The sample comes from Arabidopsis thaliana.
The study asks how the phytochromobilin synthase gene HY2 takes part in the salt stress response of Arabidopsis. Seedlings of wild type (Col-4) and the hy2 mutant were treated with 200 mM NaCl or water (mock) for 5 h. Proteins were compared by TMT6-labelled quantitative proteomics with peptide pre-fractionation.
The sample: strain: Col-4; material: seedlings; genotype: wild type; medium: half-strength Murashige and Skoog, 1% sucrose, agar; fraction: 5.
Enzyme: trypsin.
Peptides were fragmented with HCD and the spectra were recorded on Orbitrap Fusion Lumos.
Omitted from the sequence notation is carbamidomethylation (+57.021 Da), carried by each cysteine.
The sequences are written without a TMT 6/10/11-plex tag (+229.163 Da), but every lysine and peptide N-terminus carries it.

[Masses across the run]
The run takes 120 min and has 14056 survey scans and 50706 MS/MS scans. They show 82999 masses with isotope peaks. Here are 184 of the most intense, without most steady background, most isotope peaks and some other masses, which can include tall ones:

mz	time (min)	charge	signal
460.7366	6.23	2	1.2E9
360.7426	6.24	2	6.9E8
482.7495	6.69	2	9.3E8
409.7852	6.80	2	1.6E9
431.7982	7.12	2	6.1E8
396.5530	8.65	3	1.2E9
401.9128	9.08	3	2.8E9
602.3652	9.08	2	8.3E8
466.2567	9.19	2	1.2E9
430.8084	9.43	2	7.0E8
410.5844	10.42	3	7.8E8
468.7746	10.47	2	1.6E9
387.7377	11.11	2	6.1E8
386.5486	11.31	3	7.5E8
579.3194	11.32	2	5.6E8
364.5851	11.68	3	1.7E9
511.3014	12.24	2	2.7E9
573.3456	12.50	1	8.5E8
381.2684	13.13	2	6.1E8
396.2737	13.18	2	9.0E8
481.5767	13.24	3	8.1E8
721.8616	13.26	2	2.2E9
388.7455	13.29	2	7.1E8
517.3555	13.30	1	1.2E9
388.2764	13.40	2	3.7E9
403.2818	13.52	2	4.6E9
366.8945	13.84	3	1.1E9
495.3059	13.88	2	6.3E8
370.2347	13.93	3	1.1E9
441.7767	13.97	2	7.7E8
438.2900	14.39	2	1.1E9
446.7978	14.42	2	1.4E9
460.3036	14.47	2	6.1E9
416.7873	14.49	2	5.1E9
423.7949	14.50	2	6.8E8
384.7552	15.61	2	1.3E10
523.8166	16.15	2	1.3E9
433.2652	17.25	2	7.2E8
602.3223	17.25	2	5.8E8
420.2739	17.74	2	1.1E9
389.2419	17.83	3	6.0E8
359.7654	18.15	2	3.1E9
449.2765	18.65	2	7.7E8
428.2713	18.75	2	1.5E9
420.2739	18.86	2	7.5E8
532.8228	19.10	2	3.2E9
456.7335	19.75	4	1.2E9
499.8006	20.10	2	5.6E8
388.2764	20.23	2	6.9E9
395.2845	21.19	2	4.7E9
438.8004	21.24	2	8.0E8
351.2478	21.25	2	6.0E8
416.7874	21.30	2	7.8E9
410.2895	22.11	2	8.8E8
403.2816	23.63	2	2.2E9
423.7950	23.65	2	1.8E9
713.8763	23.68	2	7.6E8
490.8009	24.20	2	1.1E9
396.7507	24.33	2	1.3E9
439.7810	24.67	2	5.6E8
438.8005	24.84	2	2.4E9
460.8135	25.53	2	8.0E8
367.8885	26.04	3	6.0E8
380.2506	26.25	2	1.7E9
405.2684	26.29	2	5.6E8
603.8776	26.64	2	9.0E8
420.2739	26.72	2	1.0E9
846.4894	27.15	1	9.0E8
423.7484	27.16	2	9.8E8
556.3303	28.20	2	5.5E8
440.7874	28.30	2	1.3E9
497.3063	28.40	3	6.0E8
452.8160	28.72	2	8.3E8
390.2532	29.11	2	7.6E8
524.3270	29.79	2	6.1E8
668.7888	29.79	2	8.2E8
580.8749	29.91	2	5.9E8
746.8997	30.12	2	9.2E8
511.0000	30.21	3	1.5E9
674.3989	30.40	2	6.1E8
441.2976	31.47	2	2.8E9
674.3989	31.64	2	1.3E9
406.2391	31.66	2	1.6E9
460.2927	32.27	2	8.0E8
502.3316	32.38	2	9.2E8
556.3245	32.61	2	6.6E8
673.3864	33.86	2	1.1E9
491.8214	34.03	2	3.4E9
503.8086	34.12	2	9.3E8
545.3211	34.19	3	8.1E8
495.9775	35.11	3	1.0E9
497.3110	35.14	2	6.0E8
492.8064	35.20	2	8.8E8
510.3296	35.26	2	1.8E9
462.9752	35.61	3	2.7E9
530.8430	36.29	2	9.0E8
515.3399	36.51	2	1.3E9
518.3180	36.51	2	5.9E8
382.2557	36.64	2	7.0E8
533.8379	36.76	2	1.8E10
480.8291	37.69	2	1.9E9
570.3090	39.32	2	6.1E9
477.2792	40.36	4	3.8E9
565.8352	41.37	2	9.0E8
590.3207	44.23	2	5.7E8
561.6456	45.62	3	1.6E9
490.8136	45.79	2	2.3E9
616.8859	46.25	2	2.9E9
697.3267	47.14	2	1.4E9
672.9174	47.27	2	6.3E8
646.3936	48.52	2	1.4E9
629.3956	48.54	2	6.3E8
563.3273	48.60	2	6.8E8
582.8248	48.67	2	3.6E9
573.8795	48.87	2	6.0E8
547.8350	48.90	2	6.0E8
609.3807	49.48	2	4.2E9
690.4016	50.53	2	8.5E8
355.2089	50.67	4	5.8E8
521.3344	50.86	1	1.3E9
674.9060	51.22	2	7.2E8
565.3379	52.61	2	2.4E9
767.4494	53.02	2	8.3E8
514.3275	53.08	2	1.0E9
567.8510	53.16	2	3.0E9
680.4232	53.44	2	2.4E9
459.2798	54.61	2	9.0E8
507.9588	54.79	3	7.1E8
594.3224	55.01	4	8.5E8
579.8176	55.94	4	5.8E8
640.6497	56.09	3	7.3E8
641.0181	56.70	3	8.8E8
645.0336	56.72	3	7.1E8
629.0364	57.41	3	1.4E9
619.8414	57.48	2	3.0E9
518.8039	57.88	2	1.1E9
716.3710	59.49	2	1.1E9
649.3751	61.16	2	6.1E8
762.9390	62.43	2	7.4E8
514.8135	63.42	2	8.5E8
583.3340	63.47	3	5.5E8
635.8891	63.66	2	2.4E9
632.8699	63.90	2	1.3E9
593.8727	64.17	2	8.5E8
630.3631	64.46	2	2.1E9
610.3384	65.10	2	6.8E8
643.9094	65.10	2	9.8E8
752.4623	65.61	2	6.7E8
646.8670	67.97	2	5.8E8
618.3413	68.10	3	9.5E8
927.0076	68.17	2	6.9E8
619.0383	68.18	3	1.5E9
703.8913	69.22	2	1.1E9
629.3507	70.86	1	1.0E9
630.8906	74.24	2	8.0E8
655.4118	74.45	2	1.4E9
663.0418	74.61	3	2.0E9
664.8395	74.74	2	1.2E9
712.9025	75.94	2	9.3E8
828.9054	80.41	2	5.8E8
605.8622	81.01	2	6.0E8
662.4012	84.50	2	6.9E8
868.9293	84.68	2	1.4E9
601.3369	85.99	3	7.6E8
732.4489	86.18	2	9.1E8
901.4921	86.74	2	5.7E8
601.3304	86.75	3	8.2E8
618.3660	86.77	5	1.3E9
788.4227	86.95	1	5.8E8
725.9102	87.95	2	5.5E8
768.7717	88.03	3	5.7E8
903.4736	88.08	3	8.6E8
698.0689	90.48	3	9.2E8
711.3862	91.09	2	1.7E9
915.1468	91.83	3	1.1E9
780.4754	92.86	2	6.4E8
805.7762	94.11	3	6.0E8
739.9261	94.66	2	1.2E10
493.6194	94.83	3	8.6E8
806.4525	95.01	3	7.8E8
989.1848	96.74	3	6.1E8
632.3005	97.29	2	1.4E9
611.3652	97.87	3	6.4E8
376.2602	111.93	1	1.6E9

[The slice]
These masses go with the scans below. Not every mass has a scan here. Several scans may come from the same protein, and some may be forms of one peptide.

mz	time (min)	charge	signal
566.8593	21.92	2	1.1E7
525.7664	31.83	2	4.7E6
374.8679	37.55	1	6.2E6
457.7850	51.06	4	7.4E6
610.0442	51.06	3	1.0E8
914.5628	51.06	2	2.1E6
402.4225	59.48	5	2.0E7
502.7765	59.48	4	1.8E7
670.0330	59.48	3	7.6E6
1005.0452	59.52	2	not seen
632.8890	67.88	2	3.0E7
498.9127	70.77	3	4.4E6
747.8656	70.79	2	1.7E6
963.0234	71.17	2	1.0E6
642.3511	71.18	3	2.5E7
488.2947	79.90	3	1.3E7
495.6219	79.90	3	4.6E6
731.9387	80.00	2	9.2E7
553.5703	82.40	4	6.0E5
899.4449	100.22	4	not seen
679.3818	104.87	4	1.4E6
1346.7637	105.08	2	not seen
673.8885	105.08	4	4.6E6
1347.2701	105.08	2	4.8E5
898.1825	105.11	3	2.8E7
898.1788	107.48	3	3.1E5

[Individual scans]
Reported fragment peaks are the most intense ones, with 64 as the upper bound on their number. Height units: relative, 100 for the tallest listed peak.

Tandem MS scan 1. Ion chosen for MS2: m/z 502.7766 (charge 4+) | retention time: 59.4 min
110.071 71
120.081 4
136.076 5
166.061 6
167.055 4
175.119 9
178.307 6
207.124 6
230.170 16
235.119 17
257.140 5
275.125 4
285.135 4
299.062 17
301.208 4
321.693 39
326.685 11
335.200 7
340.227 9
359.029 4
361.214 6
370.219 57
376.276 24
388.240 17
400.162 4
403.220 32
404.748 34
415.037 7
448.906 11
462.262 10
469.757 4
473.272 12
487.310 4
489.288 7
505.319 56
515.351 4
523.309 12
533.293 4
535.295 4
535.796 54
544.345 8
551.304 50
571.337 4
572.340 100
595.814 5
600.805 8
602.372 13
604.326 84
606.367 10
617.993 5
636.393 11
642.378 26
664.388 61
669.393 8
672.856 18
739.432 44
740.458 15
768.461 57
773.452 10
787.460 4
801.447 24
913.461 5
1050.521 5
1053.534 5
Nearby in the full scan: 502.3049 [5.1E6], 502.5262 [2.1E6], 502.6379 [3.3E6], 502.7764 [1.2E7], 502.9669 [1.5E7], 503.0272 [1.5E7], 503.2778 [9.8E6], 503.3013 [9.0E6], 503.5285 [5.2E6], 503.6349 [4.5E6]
Ions assigned:
- 110.071: H immonium
- 120.081: F immonium
- 136.076: Y immonium
- 175.119: y1+
- 230.170: cleaved tag
- 257.140: HF-CO internal
- 275.125: HH internal
- 285.135: HF internal
- 301.208: b1+
- 340.227: y3++
- 388.240: b2+
- 400.162: HFD internal
- 403.220: y7+++
- 404.748: y4++
- 448.906: y8+++
- 462.262: y5++
- 469.757: b6++
- 515.351: y2-NH3+
- 523.309: a3+
- 533.293: b3-H2O+
- 535.796: y6++
- 551.304: b3+
- 595.814: y7-NH3++
- 600.805: b8++
- 604.326: y7++
- 636.393: a4+
- 664.388: b4+
- 672.856: y8++
- 773.452: a5+
- 801.447: b5+
Best candidate: ASYLHHFDEFKR, 0.99
Protein: Mitochondrial outer membrane protein porin 2 (VDAC2, Q9FJX3)
Likely interfering peptide: WGVPVPHEK/3 at m/z 502.97, with y1+ 376.276, b2+ 473.272, y2+ 505.319, b3+ 572.340, y3+ 642.378, b4+ 669.393, y4+ 739.432, b5+ 768.461

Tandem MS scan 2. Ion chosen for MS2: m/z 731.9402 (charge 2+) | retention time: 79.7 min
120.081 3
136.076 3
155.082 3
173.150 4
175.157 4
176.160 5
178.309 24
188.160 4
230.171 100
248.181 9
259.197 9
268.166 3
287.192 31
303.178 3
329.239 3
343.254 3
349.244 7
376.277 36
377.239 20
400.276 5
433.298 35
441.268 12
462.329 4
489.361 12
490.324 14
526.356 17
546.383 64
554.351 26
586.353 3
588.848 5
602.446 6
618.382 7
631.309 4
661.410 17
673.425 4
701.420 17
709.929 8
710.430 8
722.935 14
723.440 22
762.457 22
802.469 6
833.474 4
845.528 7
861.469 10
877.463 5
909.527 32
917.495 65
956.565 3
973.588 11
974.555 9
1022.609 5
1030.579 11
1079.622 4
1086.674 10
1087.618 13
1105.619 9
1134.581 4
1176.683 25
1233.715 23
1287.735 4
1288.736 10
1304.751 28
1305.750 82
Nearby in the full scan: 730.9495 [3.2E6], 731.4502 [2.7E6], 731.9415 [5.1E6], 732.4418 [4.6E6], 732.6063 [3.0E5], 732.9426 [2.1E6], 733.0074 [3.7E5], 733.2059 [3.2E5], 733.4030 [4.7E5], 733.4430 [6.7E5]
Ions assigned:
- 120.081: F immonium
- 155.082: PG internal
- 230.171: cleaved tag
- 259.197: a1+
- 268.166: PGL internal
- 287.192: b1+
- 376.277: y1+
- 433.298: y2+
- 441.268: b3+
- 526.356: a4+
- 546.383: y3+
- 554.351: b4+
- 588.848: y9++
- 631.309: PGLFTD internal
- 661.410: y4+
- 673.425: a5+
- 701.420: b5+
- 722.935: parent-H2O++
- 723.440: parent-H2O++ 13C
- 762.457: y5+
- 802.469: b6+
- 909.527: y6+
- 917.495: b7+
- 1022.609: y7+
- 1030.579: b8+
- 1176.683: y9+
Best candidate: GPGLFTDIGK, 0.99
Protein: Mitochondrial outer membrane protein porin 2 (VDAC2, Q9FJX3)

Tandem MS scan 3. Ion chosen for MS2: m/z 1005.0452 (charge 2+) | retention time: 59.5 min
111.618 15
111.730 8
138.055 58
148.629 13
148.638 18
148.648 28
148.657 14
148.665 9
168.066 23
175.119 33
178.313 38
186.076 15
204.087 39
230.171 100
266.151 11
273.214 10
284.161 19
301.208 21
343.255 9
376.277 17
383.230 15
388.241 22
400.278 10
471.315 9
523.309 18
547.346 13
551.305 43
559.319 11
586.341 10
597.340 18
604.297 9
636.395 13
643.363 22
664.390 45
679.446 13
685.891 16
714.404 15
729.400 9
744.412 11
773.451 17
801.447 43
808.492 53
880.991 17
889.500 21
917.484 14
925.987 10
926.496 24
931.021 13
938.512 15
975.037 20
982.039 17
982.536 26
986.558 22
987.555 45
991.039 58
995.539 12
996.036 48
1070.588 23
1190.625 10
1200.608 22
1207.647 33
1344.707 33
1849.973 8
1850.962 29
Ions assigned:
- 175.119: y1+
- 230.171: cleaved tag
- 273.214: a1+
- 301.208: b1+
- 388.241: b2+
- 523.309: a3+
- 551.305: b3+
- 636.395: a4+
- 664.390: b4+
- 679.446: y3+
- 729.400: y9++
- 773.451: a5+
- 801.447: b5+
- 808.492: y4+
- 917.484: b11++
- 938.512: b6+
- 995.539: parent-H2O++
- 996.036: parent-NH3++
- 1070.588: y6+
- 1190.625: y7-NH3+
- 1200.608: b8+
- 1207.647: y7+
- 1344.707: y8+
Best candidate: ASYLHHFDEFKR via the M+1 peak, 0.99
Protein: Mitochondrial outer membrane protein porin 2 (VDAC2, Q9FJX3)

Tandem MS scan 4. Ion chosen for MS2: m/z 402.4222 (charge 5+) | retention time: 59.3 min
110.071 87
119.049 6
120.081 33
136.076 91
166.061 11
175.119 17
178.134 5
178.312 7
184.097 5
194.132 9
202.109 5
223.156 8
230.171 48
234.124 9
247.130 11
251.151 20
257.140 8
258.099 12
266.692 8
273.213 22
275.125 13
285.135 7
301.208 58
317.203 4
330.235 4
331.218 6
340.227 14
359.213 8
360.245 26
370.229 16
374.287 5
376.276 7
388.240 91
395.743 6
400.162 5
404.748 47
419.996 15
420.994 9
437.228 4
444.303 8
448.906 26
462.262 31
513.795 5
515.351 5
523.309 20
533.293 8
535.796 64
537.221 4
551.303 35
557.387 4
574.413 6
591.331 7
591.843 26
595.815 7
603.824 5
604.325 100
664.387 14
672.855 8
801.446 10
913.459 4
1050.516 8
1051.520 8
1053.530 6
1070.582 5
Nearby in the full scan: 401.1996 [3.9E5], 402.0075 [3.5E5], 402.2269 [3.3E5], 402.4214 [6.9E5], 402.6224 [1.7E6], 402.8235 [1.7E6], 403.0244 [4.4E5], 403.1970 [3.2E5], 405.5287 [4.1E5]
The same neutral mass as scan 1, at another charge and at about the same time. Shared peaks include that scan's y1+, y3++, y4++, y5++, y6++, y7++, y8++ and y8+++.
Ions assigned:
- 110.071: H immonium
- 120.081: F immonium
- 136.076: Y immonium
- 175.119: y1+
- 223.156: LH-CO internal
- 230.171: cleaved tag
- 247.130: HH-CO internal
- 251.151: LH internal
- 257.140: HF-CO internal
- 266.692: y2++
- 273.213: a1+
- 275.125: HH internal
- 285.135: HF internal
- 301.208: b1+
- 340.227: y3++
- 360.245: a2+
- 370.229: b2-H2O+
- 388.240: b2+
- 395.743: y4-H2O++
- 400.162: HFD internal
- 404.748: y4++
- 448.906: y8+++
- 462.262: y5++
- 515.351: y2-NH3+
- 523.309: a3+
- 533.293: b3-H2O+
- 535.796: y6++
- 537.221: HHFD internal
- 551.303: b3+
- 595.815: y7-NH3++
- 604.325: y7++
- 664.387: b4+
- 672.855: y8++
- 801.446: b5+
- 1070.582: y6+
Best candidate: ASYLHHFDEFKR, 0.99
Protein: Mitochondrial outer membrane protein porin 2 (VDAC2, Q9FJX3)

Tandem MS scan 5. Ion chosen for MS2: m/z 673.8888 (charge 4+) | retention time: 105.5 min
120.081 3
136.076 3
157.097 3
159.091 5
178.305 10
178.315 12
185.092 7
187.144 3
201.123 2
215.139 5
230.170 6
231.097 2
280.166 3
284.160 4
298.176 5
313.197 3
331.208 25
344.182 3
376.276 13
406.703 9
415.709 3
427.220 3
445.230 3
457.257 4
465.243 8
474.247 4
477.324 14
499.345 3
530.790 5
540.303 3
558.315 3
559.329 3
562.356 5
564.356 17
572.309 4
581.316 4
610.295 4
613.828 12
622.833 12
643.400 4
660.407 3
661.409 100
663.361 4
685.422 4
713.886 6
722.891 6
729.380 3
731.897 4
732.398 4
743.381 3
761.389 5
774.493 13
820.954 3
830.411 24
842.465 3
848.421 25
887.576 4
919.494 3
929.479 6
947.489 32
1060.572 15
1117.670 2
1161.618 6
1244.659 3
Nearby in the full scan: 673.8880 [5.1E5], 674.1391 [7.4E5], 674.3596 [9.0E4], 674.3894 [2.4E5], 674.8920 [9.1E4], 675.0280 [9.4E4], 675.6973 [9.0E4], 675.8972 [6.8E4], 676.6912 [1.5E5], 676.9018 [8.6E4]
Ions assigned:
- 157.097: PS-CO internal
- 185.092: PS internal
- 187.144: LT-CO internal
- 201.123: TV internal
- 215.139: LT internal
- 230.170: cleaved tag
- 231.097: TE internal
- 280.166: LPS-H2O internal
- 298.176: LPS internal
- 331.208: y4++
- 344.182: LTE internal
- 376.276: y1+
- 445.230: TLTE internal
- 477.324: y2+
- 559.329: b3+
- 564.356: y3+
- 643.400: y4-H2O+
- 661.409: y4+
- 743.381: b5-H2O+
- 761.389: b5+
- 774.493: y5+
- 830.411: b6-H2O+
- 848.421: b6+
- 887.576: y6+
- 919.494: a7+
- 929.479: b7-H2O+
- 947.489: b7+
- 1060.572: b8+
- 1117.670: y8+
- 1161.618: b9+
- 1244.659: b10-H2O+
Best candidate: IDTDSSVLTTVTLTEILPSTK, 0.99
Protein: Mitochondrial outer membrane protein porin 2 (VDAC2, Q9FJX3)

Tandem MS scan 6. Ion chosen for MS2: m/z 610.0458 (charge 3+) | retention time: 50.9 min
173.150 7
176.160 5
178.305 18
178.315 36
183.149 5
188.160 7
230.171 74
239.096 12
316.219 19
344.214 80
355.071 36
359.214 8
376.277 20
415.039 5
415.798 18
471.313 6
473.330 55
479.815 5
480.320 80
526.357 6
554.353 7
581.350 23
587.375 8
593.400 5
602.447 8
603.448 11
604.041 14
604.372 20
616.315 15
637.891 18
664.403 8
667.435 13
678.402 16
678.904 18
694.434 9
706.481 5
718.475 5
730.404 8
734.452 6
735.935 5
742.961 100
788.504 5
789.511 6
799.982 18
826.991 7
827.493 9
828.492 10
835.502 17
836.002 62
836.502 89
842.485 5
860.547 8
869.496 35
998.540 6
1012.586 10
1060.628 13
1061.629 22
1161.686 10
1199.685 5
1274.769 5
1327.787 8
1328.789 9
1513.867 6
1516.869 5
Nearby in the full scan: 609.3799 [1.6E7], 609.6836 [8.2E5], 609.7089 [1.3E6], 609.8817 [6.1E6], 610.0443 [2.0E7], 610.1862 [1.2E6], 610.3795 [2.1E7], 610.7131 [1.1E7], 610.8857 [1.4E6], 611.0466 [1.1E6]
Ions assigned:
- 230.171: cleaved tag
- 316.219: a1+
- 344.214: b1+
- 376.277: y1+
- 415.798: y3++
- 471.313: y4-H2O++
- 473.330: y2+
- 480.320: y4++
- 526.357: a3+
- 554.353: b3+
- 581.350: y6++
- 604.041: parent-H2O+++
- 604.372: parent-NH3+++
- 637.891: y7++
- 667.435: b4+
- 678.402: b8++
- 678.904: b8++ 13C
- 694.434: y8++
- 734.452: y9-NH3++
- 742.961: y9++
- 869.496: b6+
- 998.540: b7+
- 1161.686: y6+
- 1274.769: y7+
Best candidate: NPLLSDEKPK, 0.99
Protein: Ankyrin repeat domain-containing protein 2A (AKR2A, Q9SAR5)

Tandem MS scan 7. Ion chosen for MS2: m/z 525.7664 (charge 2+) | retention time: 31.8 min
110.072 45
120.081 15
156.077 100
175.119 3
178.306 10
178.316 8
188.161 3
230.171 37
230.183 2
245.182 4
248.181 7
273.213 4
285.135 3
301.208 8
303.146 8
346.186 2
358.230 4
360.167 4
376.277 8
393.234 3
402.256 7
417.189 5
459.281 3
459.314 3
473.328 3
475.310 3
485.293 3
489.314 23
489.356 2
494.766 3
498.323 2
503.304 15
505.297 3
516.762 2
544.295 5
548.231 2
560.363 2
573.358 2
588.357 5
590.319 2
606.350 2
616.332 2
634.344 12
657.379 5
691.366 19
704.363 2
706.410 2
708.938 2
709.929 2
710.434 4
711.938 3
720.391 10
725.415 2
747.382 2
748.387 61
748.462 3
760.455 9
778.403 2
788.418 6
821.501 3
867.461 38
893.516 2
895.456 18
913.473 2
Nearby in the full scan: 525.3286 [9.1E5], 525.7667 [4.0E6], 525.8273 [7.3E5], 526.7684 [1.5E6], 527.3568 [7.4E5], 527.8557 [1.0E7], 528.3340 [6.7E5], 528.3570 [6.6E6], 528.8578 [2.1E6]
Ions assigned:
- 110.072: H immonium
- 120.081: F immonium
- 156.077: y1+
- 230.171: cleaved tag
- 273.213: a1+
- 285.135: y2-H2O+
- 301.208: b1+
- 303.146: y2+
- 360.167: y3+
- 402.256: b2+
- 417.189: y4+
- 475.310: a3+
- 485.293: b3-H2O+
- 503.304: b3+
- 516.762: parent-H2O++
- 548.231: y5+
- 606.350: a4+
- 616.332: b4-H2O+
- 634.344: b4+
- 691.366: b5+
- 720.391: a6+
- 748.387: b6+
- 867.461: a7+
- 895.456: b7+
Best candidate: ATTMGGFH, 0.99
Protein: Sucrose transport protein SUC1 (SUC1, Q39232)

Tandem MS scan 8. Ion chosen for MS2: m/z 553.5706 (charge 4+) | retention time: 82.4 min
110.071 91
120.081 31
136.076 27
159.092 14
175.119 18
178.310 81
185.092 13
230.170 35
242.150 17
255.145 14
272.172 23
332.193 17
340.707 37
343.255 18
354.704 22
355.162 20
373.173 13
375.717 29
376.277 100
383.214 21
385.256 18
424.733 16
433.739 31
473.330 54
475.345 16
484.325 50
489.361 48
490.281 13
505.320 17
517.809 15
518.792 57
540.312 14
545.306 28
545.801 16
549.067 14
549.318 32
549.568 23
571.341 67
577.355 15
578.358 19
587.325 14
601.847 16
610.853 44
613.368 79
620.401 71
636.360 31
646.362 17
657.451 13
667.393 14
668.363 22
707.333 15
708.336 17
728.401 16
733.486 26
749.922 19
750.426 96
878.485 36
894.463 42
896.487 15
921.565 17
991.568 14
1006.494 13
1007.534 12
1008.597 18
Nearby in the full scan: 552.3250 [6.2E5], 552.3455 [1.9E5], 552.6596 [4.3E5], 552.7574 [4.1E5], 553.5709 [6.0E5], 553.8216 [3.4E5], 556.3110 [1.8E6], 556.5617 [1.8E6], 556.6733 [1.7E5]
Ions assigned:
- 110.071: H immonium
- 175.119: y1+
- 230.170: cleaved tag
- 242.150: LQ internal
- 255.145: y2-NH3+
- 272.172: y2+
- 343.255: b1+
- 354.704: b4++
- 375.717: y6++
- 383.214: b5++
- 385.256: y3+
- 424.733: b6-H2O++
- 433.739: b6++
- 484.325: y4+
- 490.281: b7++
- 518.792: b8++
- 545.306: b9-H2O++
- 545.801: b9-NH3++
- 549.067: parent-H2O++++
- 549.318: parent-NH3++++
- 549.568: parent-NH3++++ 13C
- 571.341: b3+
- 601.847: b10-H2O++
- 610.853: b10++
- 613.368: y5+
- 667.393: b11++
- 750.426: y6+
- 878.485: y7+
- 991.568: y8+
Best candidate: LNNHGTLGALLQHEVLPR, 0.99
Protein: Mitochondrial outer membrane protein porin 2 (VDAC2, Q9FJX3)

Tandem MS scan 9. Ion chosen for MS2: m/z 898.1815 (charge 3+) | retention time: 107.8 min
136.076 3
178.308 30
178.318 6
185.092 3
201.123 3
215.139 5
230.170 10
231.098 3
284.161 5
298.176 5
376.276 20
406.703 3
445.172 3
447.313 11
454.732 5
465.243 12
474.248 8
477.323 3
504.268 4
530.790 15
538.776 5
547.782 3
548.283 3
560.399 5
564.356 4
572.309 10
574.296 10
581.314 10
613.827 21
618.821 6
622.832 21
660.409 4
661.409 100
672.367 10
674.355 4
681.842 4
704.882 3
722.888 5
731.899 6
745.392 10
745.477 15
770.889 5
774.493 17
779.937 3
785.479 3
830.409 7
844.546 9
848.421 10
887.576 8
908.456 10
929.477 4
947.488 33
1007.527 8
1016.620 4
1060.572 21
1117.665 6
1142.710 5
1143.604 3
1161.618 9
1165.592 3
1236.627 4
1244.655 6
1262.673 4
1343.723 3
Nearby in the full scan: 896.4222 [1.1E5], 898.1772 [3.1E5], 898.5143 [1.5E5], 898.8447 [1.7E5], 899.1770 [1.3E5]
Same neutral mass as scan 5, at another charge, but 2 min later. Recurring here: that scan's b9+, y1+, y2+, y3+, y4+, y5+, y6+ and y8+.
Ions assigned:
- 185.092: PS internal
- 201.123: TV internal
- 215.139: LT internal
- 230.170: cleaved tag
- 231.098: TE internal
- 298.176: LPS internal
- 376.276: y1+
- 477.323: y2+
- 564.356: y3+
- 661.409: y4+
- 674.355: b4+
- 774.493: y5+
- 830.409: b6-H2O+
- 848.421: b6+
- 887.576: y6+
- 929.477: b7-H2O+
- 947.488: b7+
- 1016.620: y7+
- 1060.572: b8+
- 1117.665: y8+
- 1143.604: b9-H2O+
- 1161.618: b9+
- 1244.655: b10-H2O+
- 1262.673: b10+
- 1343.723: b11-H2O+
Best candidate: IDTDSSVLTTVTLTEILPSTK, 0.99
Protein: Mitochondrial outer membrane protein porin 2 (VDAC2, Q9FJX3)

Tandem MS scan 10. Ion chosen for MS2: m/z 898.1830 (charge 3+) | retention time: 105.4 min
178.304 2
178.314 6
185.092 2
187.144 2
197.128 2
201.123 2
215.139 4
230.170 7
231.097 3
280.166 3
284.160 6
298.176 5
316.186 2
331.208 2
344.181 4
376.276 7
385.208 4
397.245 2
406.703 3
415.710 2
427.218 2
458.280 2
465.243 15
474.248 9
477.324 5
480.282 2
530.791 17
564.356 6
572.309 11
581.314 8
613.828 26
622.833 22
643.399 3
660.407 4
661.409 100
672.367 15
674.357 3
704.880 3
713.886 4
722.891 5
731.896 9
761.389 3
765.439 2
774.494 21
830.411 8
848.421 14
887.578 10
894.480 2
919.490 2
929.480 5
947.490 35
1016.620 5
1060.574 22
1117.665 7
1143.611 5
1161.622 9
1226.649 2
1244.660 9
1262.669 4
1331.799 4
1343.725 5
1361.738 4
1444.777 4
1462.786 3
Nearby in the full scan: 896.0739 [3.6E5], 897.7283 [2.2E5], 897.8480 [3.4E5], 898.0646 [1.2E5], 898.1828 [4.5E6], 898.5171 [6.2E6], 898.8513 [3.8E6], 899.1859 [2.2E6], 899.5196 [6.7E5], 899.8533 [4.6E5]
Same neutral mass as scan 5, at another charge and at about the same time. Shared peaks include scan 5's y1+, y2+, y3+, y4+, y4++, y5+, y6+ and y8+.
Ions assigned:
- 185.092: PS internal
- 187.144: LT-CO internal
- 197.128: LT-H2O internal
- 201.123: TV internal
- 215.139: LT internal
- 230.170: cleaved tag
- 231.097: TE internal
- 280.166: LPS-H2O internal
- 298.176: LPS internal
- 316.186: LTT internal
- 331.208: y4++
- 344.181: LTE internal
- 376.276: y1+
- 458.280: b2+
- 477.324: y2+
- 564.356: y3+
- 643.399: y4-H2O+
- 661.409: y4+
- 674.357: b4+
- 761.389: b5+
- 774.494: y5+
- 830.411: b6-H2O+
- 848.421: b6+
- 887.578: y6+
- 919.490: a7+
- 929.480: b7-H2O+
- 947.490: b7+
- 1016.620: y7+
- 1060.574: b8+
- 1117.665: y8+
- 1143.611: b9-H2O+
- 1161.622: b9+
- 1244.660: b10-H2O+
- 1262.669: b10+
- 1331.799: y10+
- 1343.725: b11-H2O+
- 1361.738: b11+
- 1444.777: b12-H2O+
- 1462.786: b12+
Best candidate: IDTDSSVLTTVTLTEILPSTK, 0.99
Protein: Mitochondrial outer membrane protein porin 2 (VDAC2, Q9FJX3)

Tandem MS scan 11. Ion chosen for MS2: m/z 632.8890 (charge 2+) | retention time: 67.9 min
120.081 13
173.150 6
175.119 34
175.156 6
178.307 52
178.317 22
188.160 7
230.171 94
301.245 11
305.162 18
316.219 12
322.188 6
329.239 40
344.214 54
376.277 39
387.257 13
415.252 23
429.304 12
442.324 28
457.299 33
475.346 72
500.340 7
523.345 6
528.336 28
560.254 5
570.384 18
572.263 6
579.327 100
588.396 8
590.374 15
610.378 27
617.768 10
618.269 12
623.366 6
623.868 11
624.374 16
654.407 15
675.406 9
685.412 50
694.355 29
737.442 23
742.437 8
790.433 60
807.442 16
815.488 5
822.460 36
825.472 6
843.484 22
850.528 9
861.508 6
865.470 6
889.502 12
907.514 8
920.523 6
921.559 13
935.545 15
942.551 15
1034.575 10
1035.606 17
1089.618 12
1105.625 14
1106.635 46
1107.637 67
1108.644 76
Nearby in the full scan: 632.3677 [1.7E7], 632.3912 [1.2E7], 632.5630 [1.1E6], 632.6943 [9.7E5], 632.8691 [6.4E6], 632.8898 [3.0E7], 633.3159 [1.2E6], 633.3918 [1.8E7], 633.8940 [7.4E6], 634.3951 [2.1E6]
Ions assigned:
- 120.081: F immonium
- 230.171: cleaved tag
- 316.219: a1+
- 344.214: b1+
- 376.277: y1+
- 387.257: a2+
- 415.252: b2+
- 475.346: y2+
- 500.340: a3+
- 528.336: b3+
- 590.374: y3+
- 624.374: parent-NH3++
- 675.406: b4+
- 737.442: y4+
- 790.433: b5+
- 850.528: y5+
- 861.508: a6+
- 889.502: b6+
- 921.559: y6+
Best candidate: NALFDVK, 0.99
Protein: Mitochondrial outer membrane protein porin 2 (VDAC2, Q9FJX3) (or a close relative)
Likely interfering peptide: NILDGTVFR/2 at m/z 632.37, with y1+ 175.119, y2+ 322.188, b2+ 457.299, b3+ 570.384, y5+ 579.327, b4+ 685.412, y6+ 694.355, b5+ 742.437, y7+ 807.442, b6+ 843.484, y8+ 920.523, b7+ 942.551, b8+ 1089.618

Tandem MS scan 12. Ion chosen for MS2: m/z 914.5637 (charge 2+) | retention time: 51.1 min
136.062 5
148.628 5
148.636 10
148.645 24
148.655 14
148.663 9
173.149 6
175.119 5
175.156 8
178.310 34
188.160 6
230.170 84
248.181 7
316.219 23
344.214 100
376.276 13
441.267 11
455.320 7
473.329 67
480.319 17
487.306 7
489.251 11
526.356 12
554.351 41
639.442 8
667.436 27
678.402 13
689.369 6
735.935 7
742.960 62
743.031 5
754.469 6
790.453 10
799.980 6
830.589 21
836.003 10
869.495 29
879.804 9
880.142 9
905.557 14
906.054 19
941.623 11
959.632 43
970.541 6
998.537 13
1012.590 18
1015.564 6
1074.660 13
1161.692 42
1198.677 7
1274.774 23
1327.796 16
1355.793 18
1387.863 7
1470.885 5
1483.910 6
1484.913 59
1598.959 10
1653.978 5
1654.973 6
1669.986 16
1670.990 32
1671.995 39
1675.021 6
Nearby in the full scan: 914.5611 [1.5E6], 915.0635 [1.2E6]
The same neutral mass as scan 6, at another charge and at about the same time. Recurring here: that scan's b6+, b7+, b8++, y1+, y2+, y6+, y7+ and y9++.
Ions assigned:
- 230.170: cleaved tag
- 316.219: a1+
- 344.214: b1+
- 376.276: y1+
- 441.267: b2+
- 455.320: y2-H2O+
- 473.329: y2+
- 487.306: EK internal
- 526.356: a3+
- 554.351: b3+
- 639.442: a4+
- 667.436: b4+
- 678.402: b8++
- 689.369: SDEK internal
- 742.960: y9++
- 754.469: b5+
- 830.589: y3+
- 869.495: b6+
- 905.557: parent-H2O++
- 906.054: parent-NH3++
- 941.623: y4-H2O+
- 959.632: y4+
- 970.541: a7+
- 998.537: b7+
- 1074.660: y5+
- 1161.692: y6+
- 1274.774: y7+
- 1327.796: a8+
- 1355.793: b8+
- 1387.863: y8+
- 1484.913: y9+
Best candidate: NPLLSDEKPK, 0.99
Protein: Ankyrin repeat domain-containing protein 2A (AKR2A, Q9SAR5)

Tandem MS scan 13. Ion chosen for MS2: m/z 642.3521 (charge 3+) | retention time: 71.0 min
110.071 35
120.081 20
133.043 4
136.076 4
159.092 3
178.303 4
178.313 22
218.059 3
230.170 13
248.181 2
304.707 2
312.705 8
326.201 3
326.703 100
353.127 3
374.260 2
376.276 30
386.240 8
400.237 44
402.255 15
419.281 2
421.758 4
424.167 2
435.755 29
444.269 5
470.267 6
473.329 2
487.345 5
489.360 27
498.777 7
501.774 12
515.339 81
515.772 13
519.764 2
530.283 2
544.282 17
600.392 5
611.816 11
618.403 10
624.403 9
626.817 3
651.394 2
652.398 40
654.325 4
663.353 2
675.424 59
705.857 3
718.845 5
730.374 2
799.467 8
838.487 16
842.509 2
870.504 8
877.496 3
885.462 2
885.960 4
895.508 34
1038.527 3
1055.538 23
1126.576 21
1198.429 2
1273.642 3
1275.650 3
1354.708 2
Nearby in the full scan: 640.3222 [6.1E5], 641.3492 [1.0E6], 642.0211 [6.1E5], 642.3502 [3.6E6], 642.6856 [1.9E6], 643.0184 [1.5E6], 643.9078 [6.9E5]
Ions assigned:
- 110.071: H immonium
- 120.081: F immonium
- 133.043: C(cam) immonium
- 136.076: Y immonium
- 218.059: CG internal
- 230.170: cleaved tag
- 326.703: b4++
- 374.260: a2+
- 376.276: y1+
- 400.237: b5++
- 402.255: b2+
- 435.755: b6++
- 487.345: a3+
- 489.360: y2+
- 515.339: b3+
- 515.772: b7++
- 519.764: y7-NH3++
- 544.282: b8++
- 600.392: y3-H2O+
- 618.403: y3+
- 624.403: a4+
- 652.398: b4+
- 654.325: b10++
- 675.424: y4+
- 705.857: y10++
- 718.845: b11++
- 799.467: b5+
- 838.487: y5+
- 842.509: a6+
- 870.504: b6+
- 877.496: y6-H2O+
- 895.508: y6+
- 1055.538: y7+
- 1126.576: y8+
- 1273.642: y9+
Best candidate: TALHFACGYGELK, 0.99
Protein: Ankyrin repeat domain-containing protein 2A (AKR2A, Q9SAR5)

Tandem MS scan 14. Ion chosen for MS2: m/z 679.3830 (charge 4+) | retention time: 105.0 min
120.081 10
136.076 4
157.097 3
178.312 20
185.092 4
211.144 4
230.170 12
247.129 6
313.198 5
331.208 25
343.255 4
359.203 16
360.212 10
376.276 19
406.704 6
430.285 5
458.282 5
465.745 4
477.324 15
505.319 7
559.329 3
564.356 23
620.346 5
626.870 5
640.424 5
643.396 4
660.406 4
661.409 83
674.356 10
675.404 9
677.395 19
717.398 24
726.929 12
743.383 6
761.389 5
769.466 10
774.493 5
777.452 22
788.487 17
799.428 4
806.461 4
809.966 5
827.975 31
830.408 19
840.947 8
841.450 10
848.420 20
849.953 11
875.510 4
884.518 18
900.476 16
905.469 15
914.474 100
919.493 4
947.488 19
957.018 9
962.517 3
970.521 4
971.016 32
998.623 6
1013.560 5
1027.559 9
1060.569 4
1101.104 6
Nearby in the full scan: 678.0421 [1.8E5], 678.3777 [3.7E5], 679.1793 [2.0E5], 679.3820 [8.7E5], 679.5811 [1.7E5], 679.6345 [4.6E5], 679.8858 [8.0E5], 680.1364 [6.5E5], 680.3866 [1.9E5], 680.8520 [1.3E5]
Against scan 10, this peptide measures about 21.98 Da heavier. The peaks in common include scan 10's b7+, b8+, y1+, y2+, y3+, y4+, y4++ and y5+.
Ions assigned:
- 157.097: PS-CO internal
- 185.092: PS internal
- 211.144: LP internal
- 230.170: cleaved tag
- 331.208: y4++
- 343.255: b1+
- 376.276: y1+
- 430.285: a2+
- 458.282: b2+
- 477.324: y2+
- 559.329: b3+
- 564.356: y3+
- 626.870: y9++
- 643.396: y4-H2O+
- 661.409: y4+
- 674.356: b4+
- 677.395: y10++
- 726.929: y11++
- 743.383: b5-H2O+
- 761.389: b5+
- 774.493: y5+
- 777.452: y12++
- 827.975: y13++
- 830.408: b6-H2O+
- 848.420: b6+
- 875.510: y14-H2O++
- 884.518: y14++
- 919.493: a7+
- 947.488: b7+
- 1060.569: b8+
Best candidate: IDTDSSVLTTVTLTEILPSTK with a sodium ion in place of a proton (+21.982 Da); the site is not settled, 0.90
Protein: Mitochondrial outer membrane protein porin 2 (VDAC2, Q9FJX3)

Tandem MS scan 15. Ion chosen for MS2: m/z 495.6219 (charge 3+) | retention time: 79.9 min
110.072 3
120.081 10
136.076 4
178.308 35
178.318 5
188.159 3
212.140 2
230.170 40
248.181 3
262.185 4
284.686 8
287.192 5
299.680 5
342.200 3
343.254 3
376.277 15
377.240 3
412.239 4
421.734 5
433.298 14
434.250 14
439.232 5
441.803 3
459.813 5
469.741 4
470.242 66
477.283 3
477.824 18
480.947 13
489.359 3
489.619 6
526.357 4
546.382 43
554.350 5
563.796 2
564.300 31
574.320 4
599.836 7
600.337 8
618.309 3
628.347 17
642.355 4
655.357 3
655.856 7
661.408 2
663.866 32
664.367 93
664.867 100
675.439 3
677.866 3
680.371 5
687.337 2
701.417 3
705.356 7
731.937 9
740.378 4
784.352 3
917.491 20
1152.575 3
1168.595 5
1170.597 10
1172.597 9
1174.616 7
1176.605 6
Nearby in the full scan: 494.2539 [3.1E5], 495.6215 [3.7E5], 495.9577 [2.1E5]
Ions assigned:
- 120.081: F immonium
- 230.170: cleaved tag
- 287.192: b1+
- 342.200: y4++
- 376.277: y1+
- 433.298: y2+
- 489.619: parent-H2O+++
- 526.357: a4+
- 546.382: y3+
- 554.350: b4+
- 599.836: y9++
- 600.337: y9++ 13C
- 701.417: b5+
Best candidate: GPGLFTDIGK and a sodium ion in place of a proton (+21.982 Da), position not fixed by the fragments, 0.40
Protein: Mitochondrial outer membrane protein porin 2 (VDAC2, Q9FJX3), if the peptide is right

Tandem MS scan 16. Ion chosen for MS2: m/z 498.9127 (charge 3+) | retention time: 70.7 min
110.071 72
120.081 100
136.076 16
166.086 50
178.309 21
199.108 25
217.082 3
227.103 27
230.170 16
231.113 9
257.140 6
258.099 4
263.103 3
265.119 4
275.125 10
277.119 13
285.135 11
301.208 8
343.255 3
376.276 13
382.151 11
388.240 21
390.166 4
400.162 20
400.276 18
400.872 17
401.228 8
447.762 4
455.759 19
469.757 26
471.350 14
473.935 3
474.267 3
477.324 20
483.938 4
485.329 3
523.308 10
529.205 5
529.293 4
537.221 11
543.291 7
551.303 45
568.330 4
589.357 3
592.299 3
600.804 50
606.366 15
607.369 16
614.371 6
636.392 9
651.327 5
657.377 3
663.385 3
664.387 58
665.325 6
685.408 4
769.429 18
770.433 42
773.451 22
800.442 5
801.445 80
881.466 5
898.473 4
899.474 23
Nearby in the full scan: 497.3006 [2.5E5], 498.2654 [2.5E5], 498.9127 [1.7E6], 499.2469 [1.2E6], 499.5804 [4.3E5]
Against scan 4, the neutral mass is about 513.36 Da lighter. Shared peaks include that scan's b1+, b2+, b3+, b4+ and b5+.
Ions assigned:
- 110.071: H immonium
- 120.081: F immonium
- 136.076: Y immonium
- 166.086: y1+
- 230.170: cleaved tag
- 257.140: HF-CO internal
- 263.103: FD internal
- 275.125: HH internal
- 277.119: y2-H2O+
- 285.135: HF internal
- 301.208: b1+
- 388.240: b2+
- 400.162: HFD internal
- 401.228: b5++
- 469.757: b6++
- 523.308: a3+
- 529.205: HFDE internal
- 537.221: HHFD internal
- 543.291: b7++
- 551.303: b3+
- 600.804: b8++
- 636.392: a4+
- 664.387: b4+
- 665.325: b9++
- 773.451: a5+
- 801.445: b5+
Best candidate: ASYLHHFDEF, 0.99
Protein: Mitochondrial outer membrane protein porin 2 (VDAC2, Q9FJX3)

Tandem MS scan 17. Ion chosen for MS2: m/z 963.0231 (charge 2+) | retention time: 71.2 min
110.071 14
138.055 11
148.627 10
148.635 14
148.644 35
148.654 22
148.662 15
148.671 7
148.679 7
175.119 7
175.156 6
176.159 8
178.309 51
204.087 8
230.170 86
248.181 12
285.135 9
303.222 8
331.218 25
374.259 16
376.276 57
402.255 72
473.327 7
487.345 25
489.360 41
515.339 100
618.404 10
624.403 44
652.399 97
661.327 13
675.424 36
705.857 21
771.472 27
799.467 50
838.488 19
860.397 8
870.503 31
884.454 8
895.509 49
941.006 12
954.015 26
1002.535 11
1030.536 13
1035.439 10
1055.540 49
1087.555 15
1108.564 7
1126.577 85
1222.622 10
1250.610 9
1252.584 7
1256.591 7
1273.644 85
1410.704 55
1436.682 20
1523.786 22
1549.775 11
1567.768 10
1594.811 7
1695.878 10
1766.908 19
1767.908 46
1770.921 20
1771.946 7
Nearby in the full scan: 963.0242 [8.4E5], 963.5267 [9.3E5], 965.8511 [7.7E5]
Same neutral mass as scan 13, at another charge and at about the same time. The peaks in common include scan 13's y3+, y4+, y5+, y6+, y7+, y8+, y9+ and y10++.
Ions assigned:
- 110.071: H immonium
- 230.170: cleaved tag
- 285.135: HF internal
- 303.222: a1+
- 331.218: b1+
- 374.259: a2+
- 376.276: y1+
- 402.255: b2+
- 487.345: a3+
- 489.360: y2+
- 515.339: b3+
- 618.404: y3+
- 624.403: a4+
- 652.399: b4+
- 675.424: y4+
- 705.857: y10++
- 771.472: a5+
- 799.467: b5+
- 838.488: y5+
- 870.503: b6+
- 895.509: y6+
- 954.015: parent-H2O++
- 1002.535: a7+
- 1030.536: b7+
- 1055.540: y7+
- 1087.555: b8+
- 1108.564: y8-H2O+
- 1126.577: y8+
- 1222.622: a9+
- 1250.610: b9+
- 1273.644: y9+
- 1410.704: y10+
- 1436.682: b11+
- 1523.786: y11+
- 1549.775: b12+
- 1594.811: y12+
Best candidate: TALHFACGYGELK, 0.99
Protein: Ankyrin repeat domain-containing protein 2A (AKR2A, Q9SAR5)

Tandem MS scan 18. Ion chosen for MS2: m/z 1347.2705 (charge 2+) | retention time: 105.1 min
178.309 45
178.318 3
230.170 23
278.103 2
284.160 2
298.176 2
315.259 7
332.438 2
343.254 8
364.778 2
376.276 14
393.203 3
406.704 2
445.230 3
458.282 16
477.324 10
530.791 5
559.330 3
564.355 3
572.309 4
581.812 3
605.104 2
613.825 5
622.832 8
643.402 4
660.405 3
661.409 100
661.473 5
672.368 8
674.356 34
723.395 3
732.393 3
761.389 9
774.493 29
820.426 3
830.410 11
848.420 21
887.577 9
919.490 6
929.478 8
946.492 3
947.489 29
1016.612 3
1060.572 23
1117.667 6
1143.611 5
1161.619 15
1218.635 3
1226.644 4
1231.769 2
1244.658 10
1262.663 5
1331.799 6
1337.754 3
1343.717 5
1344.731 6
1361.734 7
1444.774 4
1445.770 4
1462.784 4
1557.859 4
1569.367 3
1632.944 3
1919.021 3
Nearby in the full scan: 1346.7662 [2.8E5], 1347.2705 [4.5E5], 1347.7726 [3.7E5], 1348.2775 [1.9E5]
Ions assigned:
- 230.170: cleaved tag
- 298.176: LPS internal
- 315.259: a1+
- 343.254: b1+
- 376.276: y1+
- 445.230: TLTE internal
- 458.282: b2+
- 477.324: y2+
- 559.330: b3+
- 564.355: y3+
- 643.402: y4-H2O+
- 661.409: y4+
- 674.356: b4+
- 761.389: b5+
- 774.493: y5+
- 820.426: a6+
- 830.410: b6-H2O+
- 848.420: b6+
- 887.577: y6+
- 919.490: a7+
- 929.478: b7-H2O+
- 947.489: b7+
- 1016.612: y7+
- 1060.572: b8+
- 1117.667: y8+
- 1143.611: b9-H2O+
- 1161.619: b9+
- 1244.658: b10-H2O+
- 1262.663: b10+
- 1331.799: y10+
- 1337.754: parent-H2O++
- 1343.717: b11-H2O+
- 1344.731: b11-H2O+ 13C
- 1361.734: b11+
- 1444.774: b12-H2O+
- 1445.770: b12-H2O+ 13C
- 1462.784: b12+
- 1557.859: b13-H2O+
Best candidate: IDTDSSVLTTVTLTEILPSTK via the M+1 peak, 0.99
Protein: Mitochondrial outer membrane protein porin 2 (VDAC2, Q9FJX3)

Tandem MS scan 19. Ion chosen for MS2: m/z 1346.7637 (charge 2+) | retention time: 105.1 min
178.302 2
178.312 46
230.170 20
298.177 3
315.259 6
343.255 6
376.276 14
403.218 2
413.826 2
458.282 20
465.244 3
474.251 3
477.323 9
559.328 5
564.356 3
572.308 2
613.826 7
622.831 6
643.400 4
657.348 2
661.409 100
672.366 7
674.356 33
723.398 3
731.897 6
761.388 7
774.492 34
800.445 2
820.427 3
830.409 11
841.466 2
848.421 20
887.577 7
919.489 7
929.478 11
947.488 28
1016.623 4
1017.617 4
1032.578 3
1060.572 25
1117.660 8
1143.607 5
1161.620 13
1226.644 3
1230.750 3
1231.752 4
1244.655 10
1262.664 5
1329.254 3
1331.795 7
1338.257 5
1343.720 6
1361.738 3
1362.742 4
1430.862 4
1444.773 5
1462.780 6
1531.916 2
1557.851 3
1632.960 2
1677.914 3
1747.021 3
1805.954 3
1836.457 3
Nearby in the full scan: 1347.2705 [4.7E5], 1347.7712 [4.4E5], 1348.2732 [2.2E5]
The same neutral mass as scan 9, at another charge, but 3 min earlier. Recurring here: that scan's y1+, y2+, y3+, y4+, y5+, y6+, y7+ and y8+.
Ions assigned:
- 230.170: cleaved tag
- 298.177: LPS internal
- 315.259: a1+
- 343.255: b1+
- 376.276: y1+
- 403.218: TTVT internal
- 458.282: b2+
- 477.323: y2+
- 559.328: b3+
- 564.356: y3+
- 643.400: y4-H2O+
- 661.409: y4+
- 674.356: b4+
- 761.388: b5+
- 774.492: y5+
- 820.427: a6+
- 830.409: b6-H2O+
- 848.421: b6+
- 887.577: y6+
- 919.489: a7+
- 929.478: b7-H2O+
- 947.488: b7+
- 1016.623: y7+
- 1032.578: a8+
- 1060.572: b8+
- 1117.660: y8+
- 1143.607: b9-H2O+
- 1161.620: b9+
- 1230.750: y9+
- 1231.752: y9+ 13C
- 1244.655: b10-H2O+
- 1262.664: b10+
- 1331.795: y10+
- 1338.257: parent-NH3++
- 1343.720: b11-H2O+
- 1361.738: b11+
- 1362.742: b11+ 13C
- 1430.862: y11+
- 1444.773: b12-H2O+
- 1462.780: b12+
- 1531.916: y12+
- 1557.851: b13-H2O+
- 1632.960: y13+
- 1805.954: b15+
Best candidate: IDTDSSVLTTVTLTEILPSTK, 0.99
Protein: Mitochondrial outer membrane protein porin 2 (VDAC2, Q9FJX3)

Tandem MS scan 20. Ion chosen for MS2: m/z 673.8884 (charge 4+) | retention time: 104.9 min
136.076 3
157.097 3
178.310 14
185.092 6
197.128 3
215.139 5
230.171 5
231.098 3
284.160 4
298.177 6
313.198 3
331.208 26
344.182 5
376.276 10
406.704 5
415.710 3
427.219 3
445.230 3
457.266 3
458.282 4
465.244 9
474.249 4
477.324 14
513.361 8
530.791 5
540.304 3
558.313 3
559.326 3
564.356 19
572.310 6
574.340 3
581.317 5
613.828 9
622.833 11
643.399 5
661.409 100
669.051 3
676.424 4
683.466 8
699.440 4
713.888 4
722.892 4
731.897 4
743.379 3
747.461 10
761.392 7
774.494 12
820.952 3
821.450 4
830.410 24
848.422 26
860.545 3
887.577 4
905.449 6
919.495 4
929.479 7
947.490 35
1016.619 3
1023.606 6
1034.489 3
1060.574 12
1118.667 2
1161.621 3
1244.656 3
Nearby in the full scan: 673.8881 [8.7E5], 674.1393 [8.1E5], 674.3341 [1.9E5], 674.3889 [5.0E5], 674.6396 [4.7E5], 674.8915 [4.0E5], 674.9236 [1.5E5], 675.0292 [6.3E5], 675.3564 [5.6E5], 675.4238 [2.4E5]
Same precursor as scan 5. Shared peaks include scan 5's b9+, y1+, y2+, y3+, y4+, y4++, y5+ and y6+.
Ions assigned:
- 157.097: PS-CO internal
- 185.092: PS internal
- 197.128: LT-H2O internal
- 215.139: LT internal
- 230.171: cleaved tag
- 231.098: TE internal
- 298.177: LPS internal
- 331.208: y4++
- 344.182: LTE internal
- 376.276: y1+
- 445.230: TLTE internal
- 457.266: LTEI internal
- 458.282: b2+
- 477.324: y2+
- 559.326: b3+
- 564.356: y3+
- 643.399: y4-H2O+
- 661.409: y4+
- 743.379: b5-H2O+
- 761.392: b5+
- 774.494: y5+
- 830.410: b6-H2O+
- 848.422: b6+
- 887.577: y6+
- 919.495: a7+
- 929.479: b7-H2O+
- 947.490: b7+
- 1016.619: y7+
- 1060.574: b8+
- 1161.621: b9+
- 1244.656: b10-H2O+
Best candidate: IDTDSSVLTTVTLTEILPSTK, 0.99
Protein: Mitochondrial outer membrane protein porin 2 (VDAC2, Q9FJX3)

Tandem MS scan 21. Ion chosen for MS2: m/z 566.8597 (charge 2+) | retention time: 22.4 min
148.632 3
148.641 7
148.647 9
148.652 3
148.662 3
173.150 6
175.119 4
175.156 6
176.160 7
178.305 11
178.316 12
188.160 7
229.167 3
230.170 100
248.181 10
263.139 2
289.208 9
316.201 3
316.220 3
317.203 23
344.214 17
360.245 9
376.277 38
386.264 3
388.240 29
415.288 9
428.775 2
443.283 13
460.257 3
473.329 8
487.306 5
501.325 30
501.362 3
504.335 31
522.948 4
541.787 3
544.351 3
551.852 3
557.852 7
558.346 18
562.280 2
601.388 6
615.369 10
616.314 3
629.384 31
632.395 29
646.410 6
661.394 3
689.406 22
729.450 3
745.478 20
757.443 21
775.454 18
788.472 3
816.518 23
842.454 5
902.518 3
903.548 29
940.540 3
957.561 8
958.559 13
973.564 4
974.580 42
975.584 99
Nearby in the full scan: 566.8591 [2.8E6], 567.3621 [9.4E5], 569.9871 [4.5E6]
Ions assigned: none
Best candidate: none found

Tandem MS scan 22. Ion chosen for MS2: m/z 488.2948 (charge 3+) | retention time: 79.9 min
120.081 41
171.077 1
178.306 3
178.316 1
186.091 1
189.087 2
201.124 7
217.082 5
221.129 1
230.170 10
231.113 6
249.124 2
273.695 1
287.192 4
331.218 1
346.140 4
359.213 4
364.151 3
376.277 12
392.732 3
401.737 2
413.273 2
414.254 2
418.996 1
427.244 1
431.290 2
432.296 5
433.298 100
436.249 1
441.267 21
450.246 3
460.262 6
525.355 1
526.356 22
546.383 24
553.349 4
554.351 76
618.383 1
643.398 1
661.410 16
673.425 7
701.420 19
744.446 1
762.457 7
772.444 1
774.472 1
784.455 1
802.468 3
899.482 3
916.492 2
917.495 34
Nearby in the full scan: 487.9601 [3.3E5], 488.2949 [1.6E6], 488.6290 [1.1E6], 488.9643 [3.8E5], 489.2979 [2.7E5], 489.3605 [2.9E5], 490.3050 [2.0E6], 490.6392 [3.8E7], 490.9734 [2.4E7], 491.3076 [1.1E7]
The same neutral mass as scan 2, at another charge and at about the same time. The peaks in common include scan 2's b5+, b6+, b7+, y1+, y2+, y3+, y4+ and y5+.
Ions assigned:
- 120.081: F immonium
- 189.087: TD-CO internal
- 217.082: TD internal
- 221.129: FT-CO internal
- 230.170: cleaved tag
- 231.113: FT-H2O internal
- 249.124: FT internal
- 273.695: y3++
- 287.192: b1+
- 346.140: FTD-H2O internal
- 364.151: FTD internal
- 376.277: y1+
- 413.273: a3+
- 433.298: y2+
- 441.267: b3+
- 526.356: a4+
- 546.383: y3+
- 554.351: b4+
- 643.398: y4-H2O+
- 661.410: y4+
- 673.425: a5+
- 701.420: b5+
- 744.446: y5-H2O+
- 762.457: y5+
- 774.472: a6+
- 784.455: b6-H2O+
- 802.468: b6+
- 899.482: b7-H2O+
- 917.495: b7+
Best candidate: GPGLFTDIGK, 0.99
Protein: Mitochondrial outer membrane protein porin 2 (VDAC2, Q9FJX3)

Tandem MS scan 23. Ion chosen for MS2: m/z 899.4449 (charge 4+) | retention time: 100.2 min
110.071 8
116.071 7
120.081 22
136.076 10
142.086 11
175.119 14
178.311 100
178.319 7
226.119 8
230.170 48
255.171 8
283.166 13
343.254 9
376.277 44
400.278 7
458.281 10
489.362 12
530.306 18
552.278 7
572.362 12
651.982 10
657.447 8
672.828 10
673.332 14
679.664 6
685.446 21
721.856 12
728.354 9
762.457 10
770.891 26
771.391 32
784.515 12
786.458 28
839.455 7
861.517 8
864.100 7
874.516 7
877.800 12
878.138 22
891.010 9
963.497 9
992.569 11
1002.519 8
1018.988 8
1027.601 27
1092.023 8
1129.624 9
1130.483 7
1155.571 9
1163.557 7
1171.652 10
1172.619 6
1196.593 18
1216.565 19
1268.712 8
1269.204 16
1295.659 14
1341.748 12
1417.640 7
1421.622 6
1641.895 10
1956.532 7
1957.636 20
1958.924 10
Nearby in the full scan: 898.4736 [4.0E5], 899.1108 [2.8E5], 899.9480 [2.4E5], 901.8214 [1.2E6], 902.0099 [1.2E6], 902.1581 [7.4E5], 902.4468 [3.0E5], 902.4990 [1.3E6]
Ions assigned:
- 110.071: H immonium
- 120.081: F immonium
- 175.119: y1+
- 230.170: cleaved tag
- 343.254: b1+
- 400.278: b2+
- 552.278: y4+
- 572.362: b4+
- 657.447: a5+
- 685.446: b5+
- 784.515: b6+
- 1027.601: b8+
- 1216.565: y10+
- 1417.640: y12+
Best candidate: LGTALVQDPQM(ox)SPFLDAFSNPETAEHFTER via the M+1 peak, 0.65; or LGTALVQDP(ox)QMSPFLDAFSNPETAEHFTER via the M+1 peak, 0.20
The fragments leave the site open.
Protein: Ankyrin repeat domain-containing protein 2A (AKR2A, Q9SAR5)

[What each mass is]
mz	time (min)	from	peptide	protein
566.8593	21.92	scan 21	unlabelled	-
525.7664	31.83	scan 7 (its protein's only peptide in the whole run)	ATTMGGFH	SUC1 (rests on one peptide)
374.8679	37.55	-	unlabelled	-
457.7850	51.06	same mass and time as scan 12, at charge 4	NPLLSDEKPK	AKR2A
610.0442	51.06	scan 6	NPLLSDEKPK	AKR2A
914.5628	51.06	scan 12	NPLLSDEKPK	AKR2A
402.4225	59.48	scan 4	ASYLHHFDEFKR	VDAC2
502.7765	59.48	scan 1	ASYLHHFDEFKR	VDAC2
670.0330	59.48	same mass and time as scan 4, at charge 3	ASYLHHFDEFKR	VDAC2
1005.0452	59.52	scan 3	ASYLHHFDEFKR via the M+1 peak	VDAC2
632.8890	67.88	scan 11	NALFDVK	VDAC2 (or a close relative)
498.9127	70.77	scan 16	ASYLHHFDEF	VDAC2
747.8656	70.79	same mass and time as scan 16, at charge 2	ASYLHHFDEF	VDAC2
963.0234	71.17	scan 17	TALHFACGYGELK	AKR2A
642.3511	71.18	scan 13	TALHFACGYGELK	AKR2A
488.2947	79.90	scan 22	GPGLFTDIGK	VDAC2
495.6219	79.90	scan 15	GPGLFTDIGK with a sodium ion in place of a proton (+21.982 Da); the site is not settled (only a guess)	VDAC2, if the peptide is right
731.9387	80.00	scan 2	GPGLFTDIGK	VDAC2
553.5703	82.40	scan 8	LNNHGTLGALLQHEVLPR	VDAC2
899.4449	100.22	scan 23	LGTALVQDPQM(ox)SPFLDAFSNPETAEHFTER via the M+1 peak (site uncertain)	AKR2A
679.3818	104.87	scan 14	IDTDSSVLTTVTLTEILPSTK with a sodium ion in place of a proton (+21.982 Da); the site is not settled	VDAC2
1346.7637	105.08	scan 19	IDTDSSVLTTVTLTEILPSTK	VDAC2
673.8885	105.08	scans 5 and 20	IDTDSSVLTTVTLTEILPSTK	VDAC2
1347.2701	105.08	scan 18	IDTDSSVLTTVTLTEILPSTK via the M+1 peak	VDAC2
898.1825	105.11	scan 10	IDTDSSVLTTVTLTEILPSTK	VDAC2
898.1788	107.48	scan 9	IDTDSSVLTTVTLTEILPSTK	VDAC2

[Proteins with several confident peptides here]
- Scans 1, 2, 3, 4, 5, 8, 9, 10, 11, 14, 16, 18, 19, 20 and 22: 6 peptides of Mitochondrial outer membrane protein porin 2 (VDAC2, Q9FJX3). These scans cover residues 4-13, 64-91, 184-195 and 231-248 of its 276 residues. 1 of the peptides could also come from a close relative. Scan 15 may belong here too.
- Scans 6, 12, 13, 17 and 23: 3 peptides of Ankyrin repeat domain-containing protein 2A (AKR2A, Q9SAR5). These scans cover residues 8-17, 122-151 and 253-265 of its 342 residues.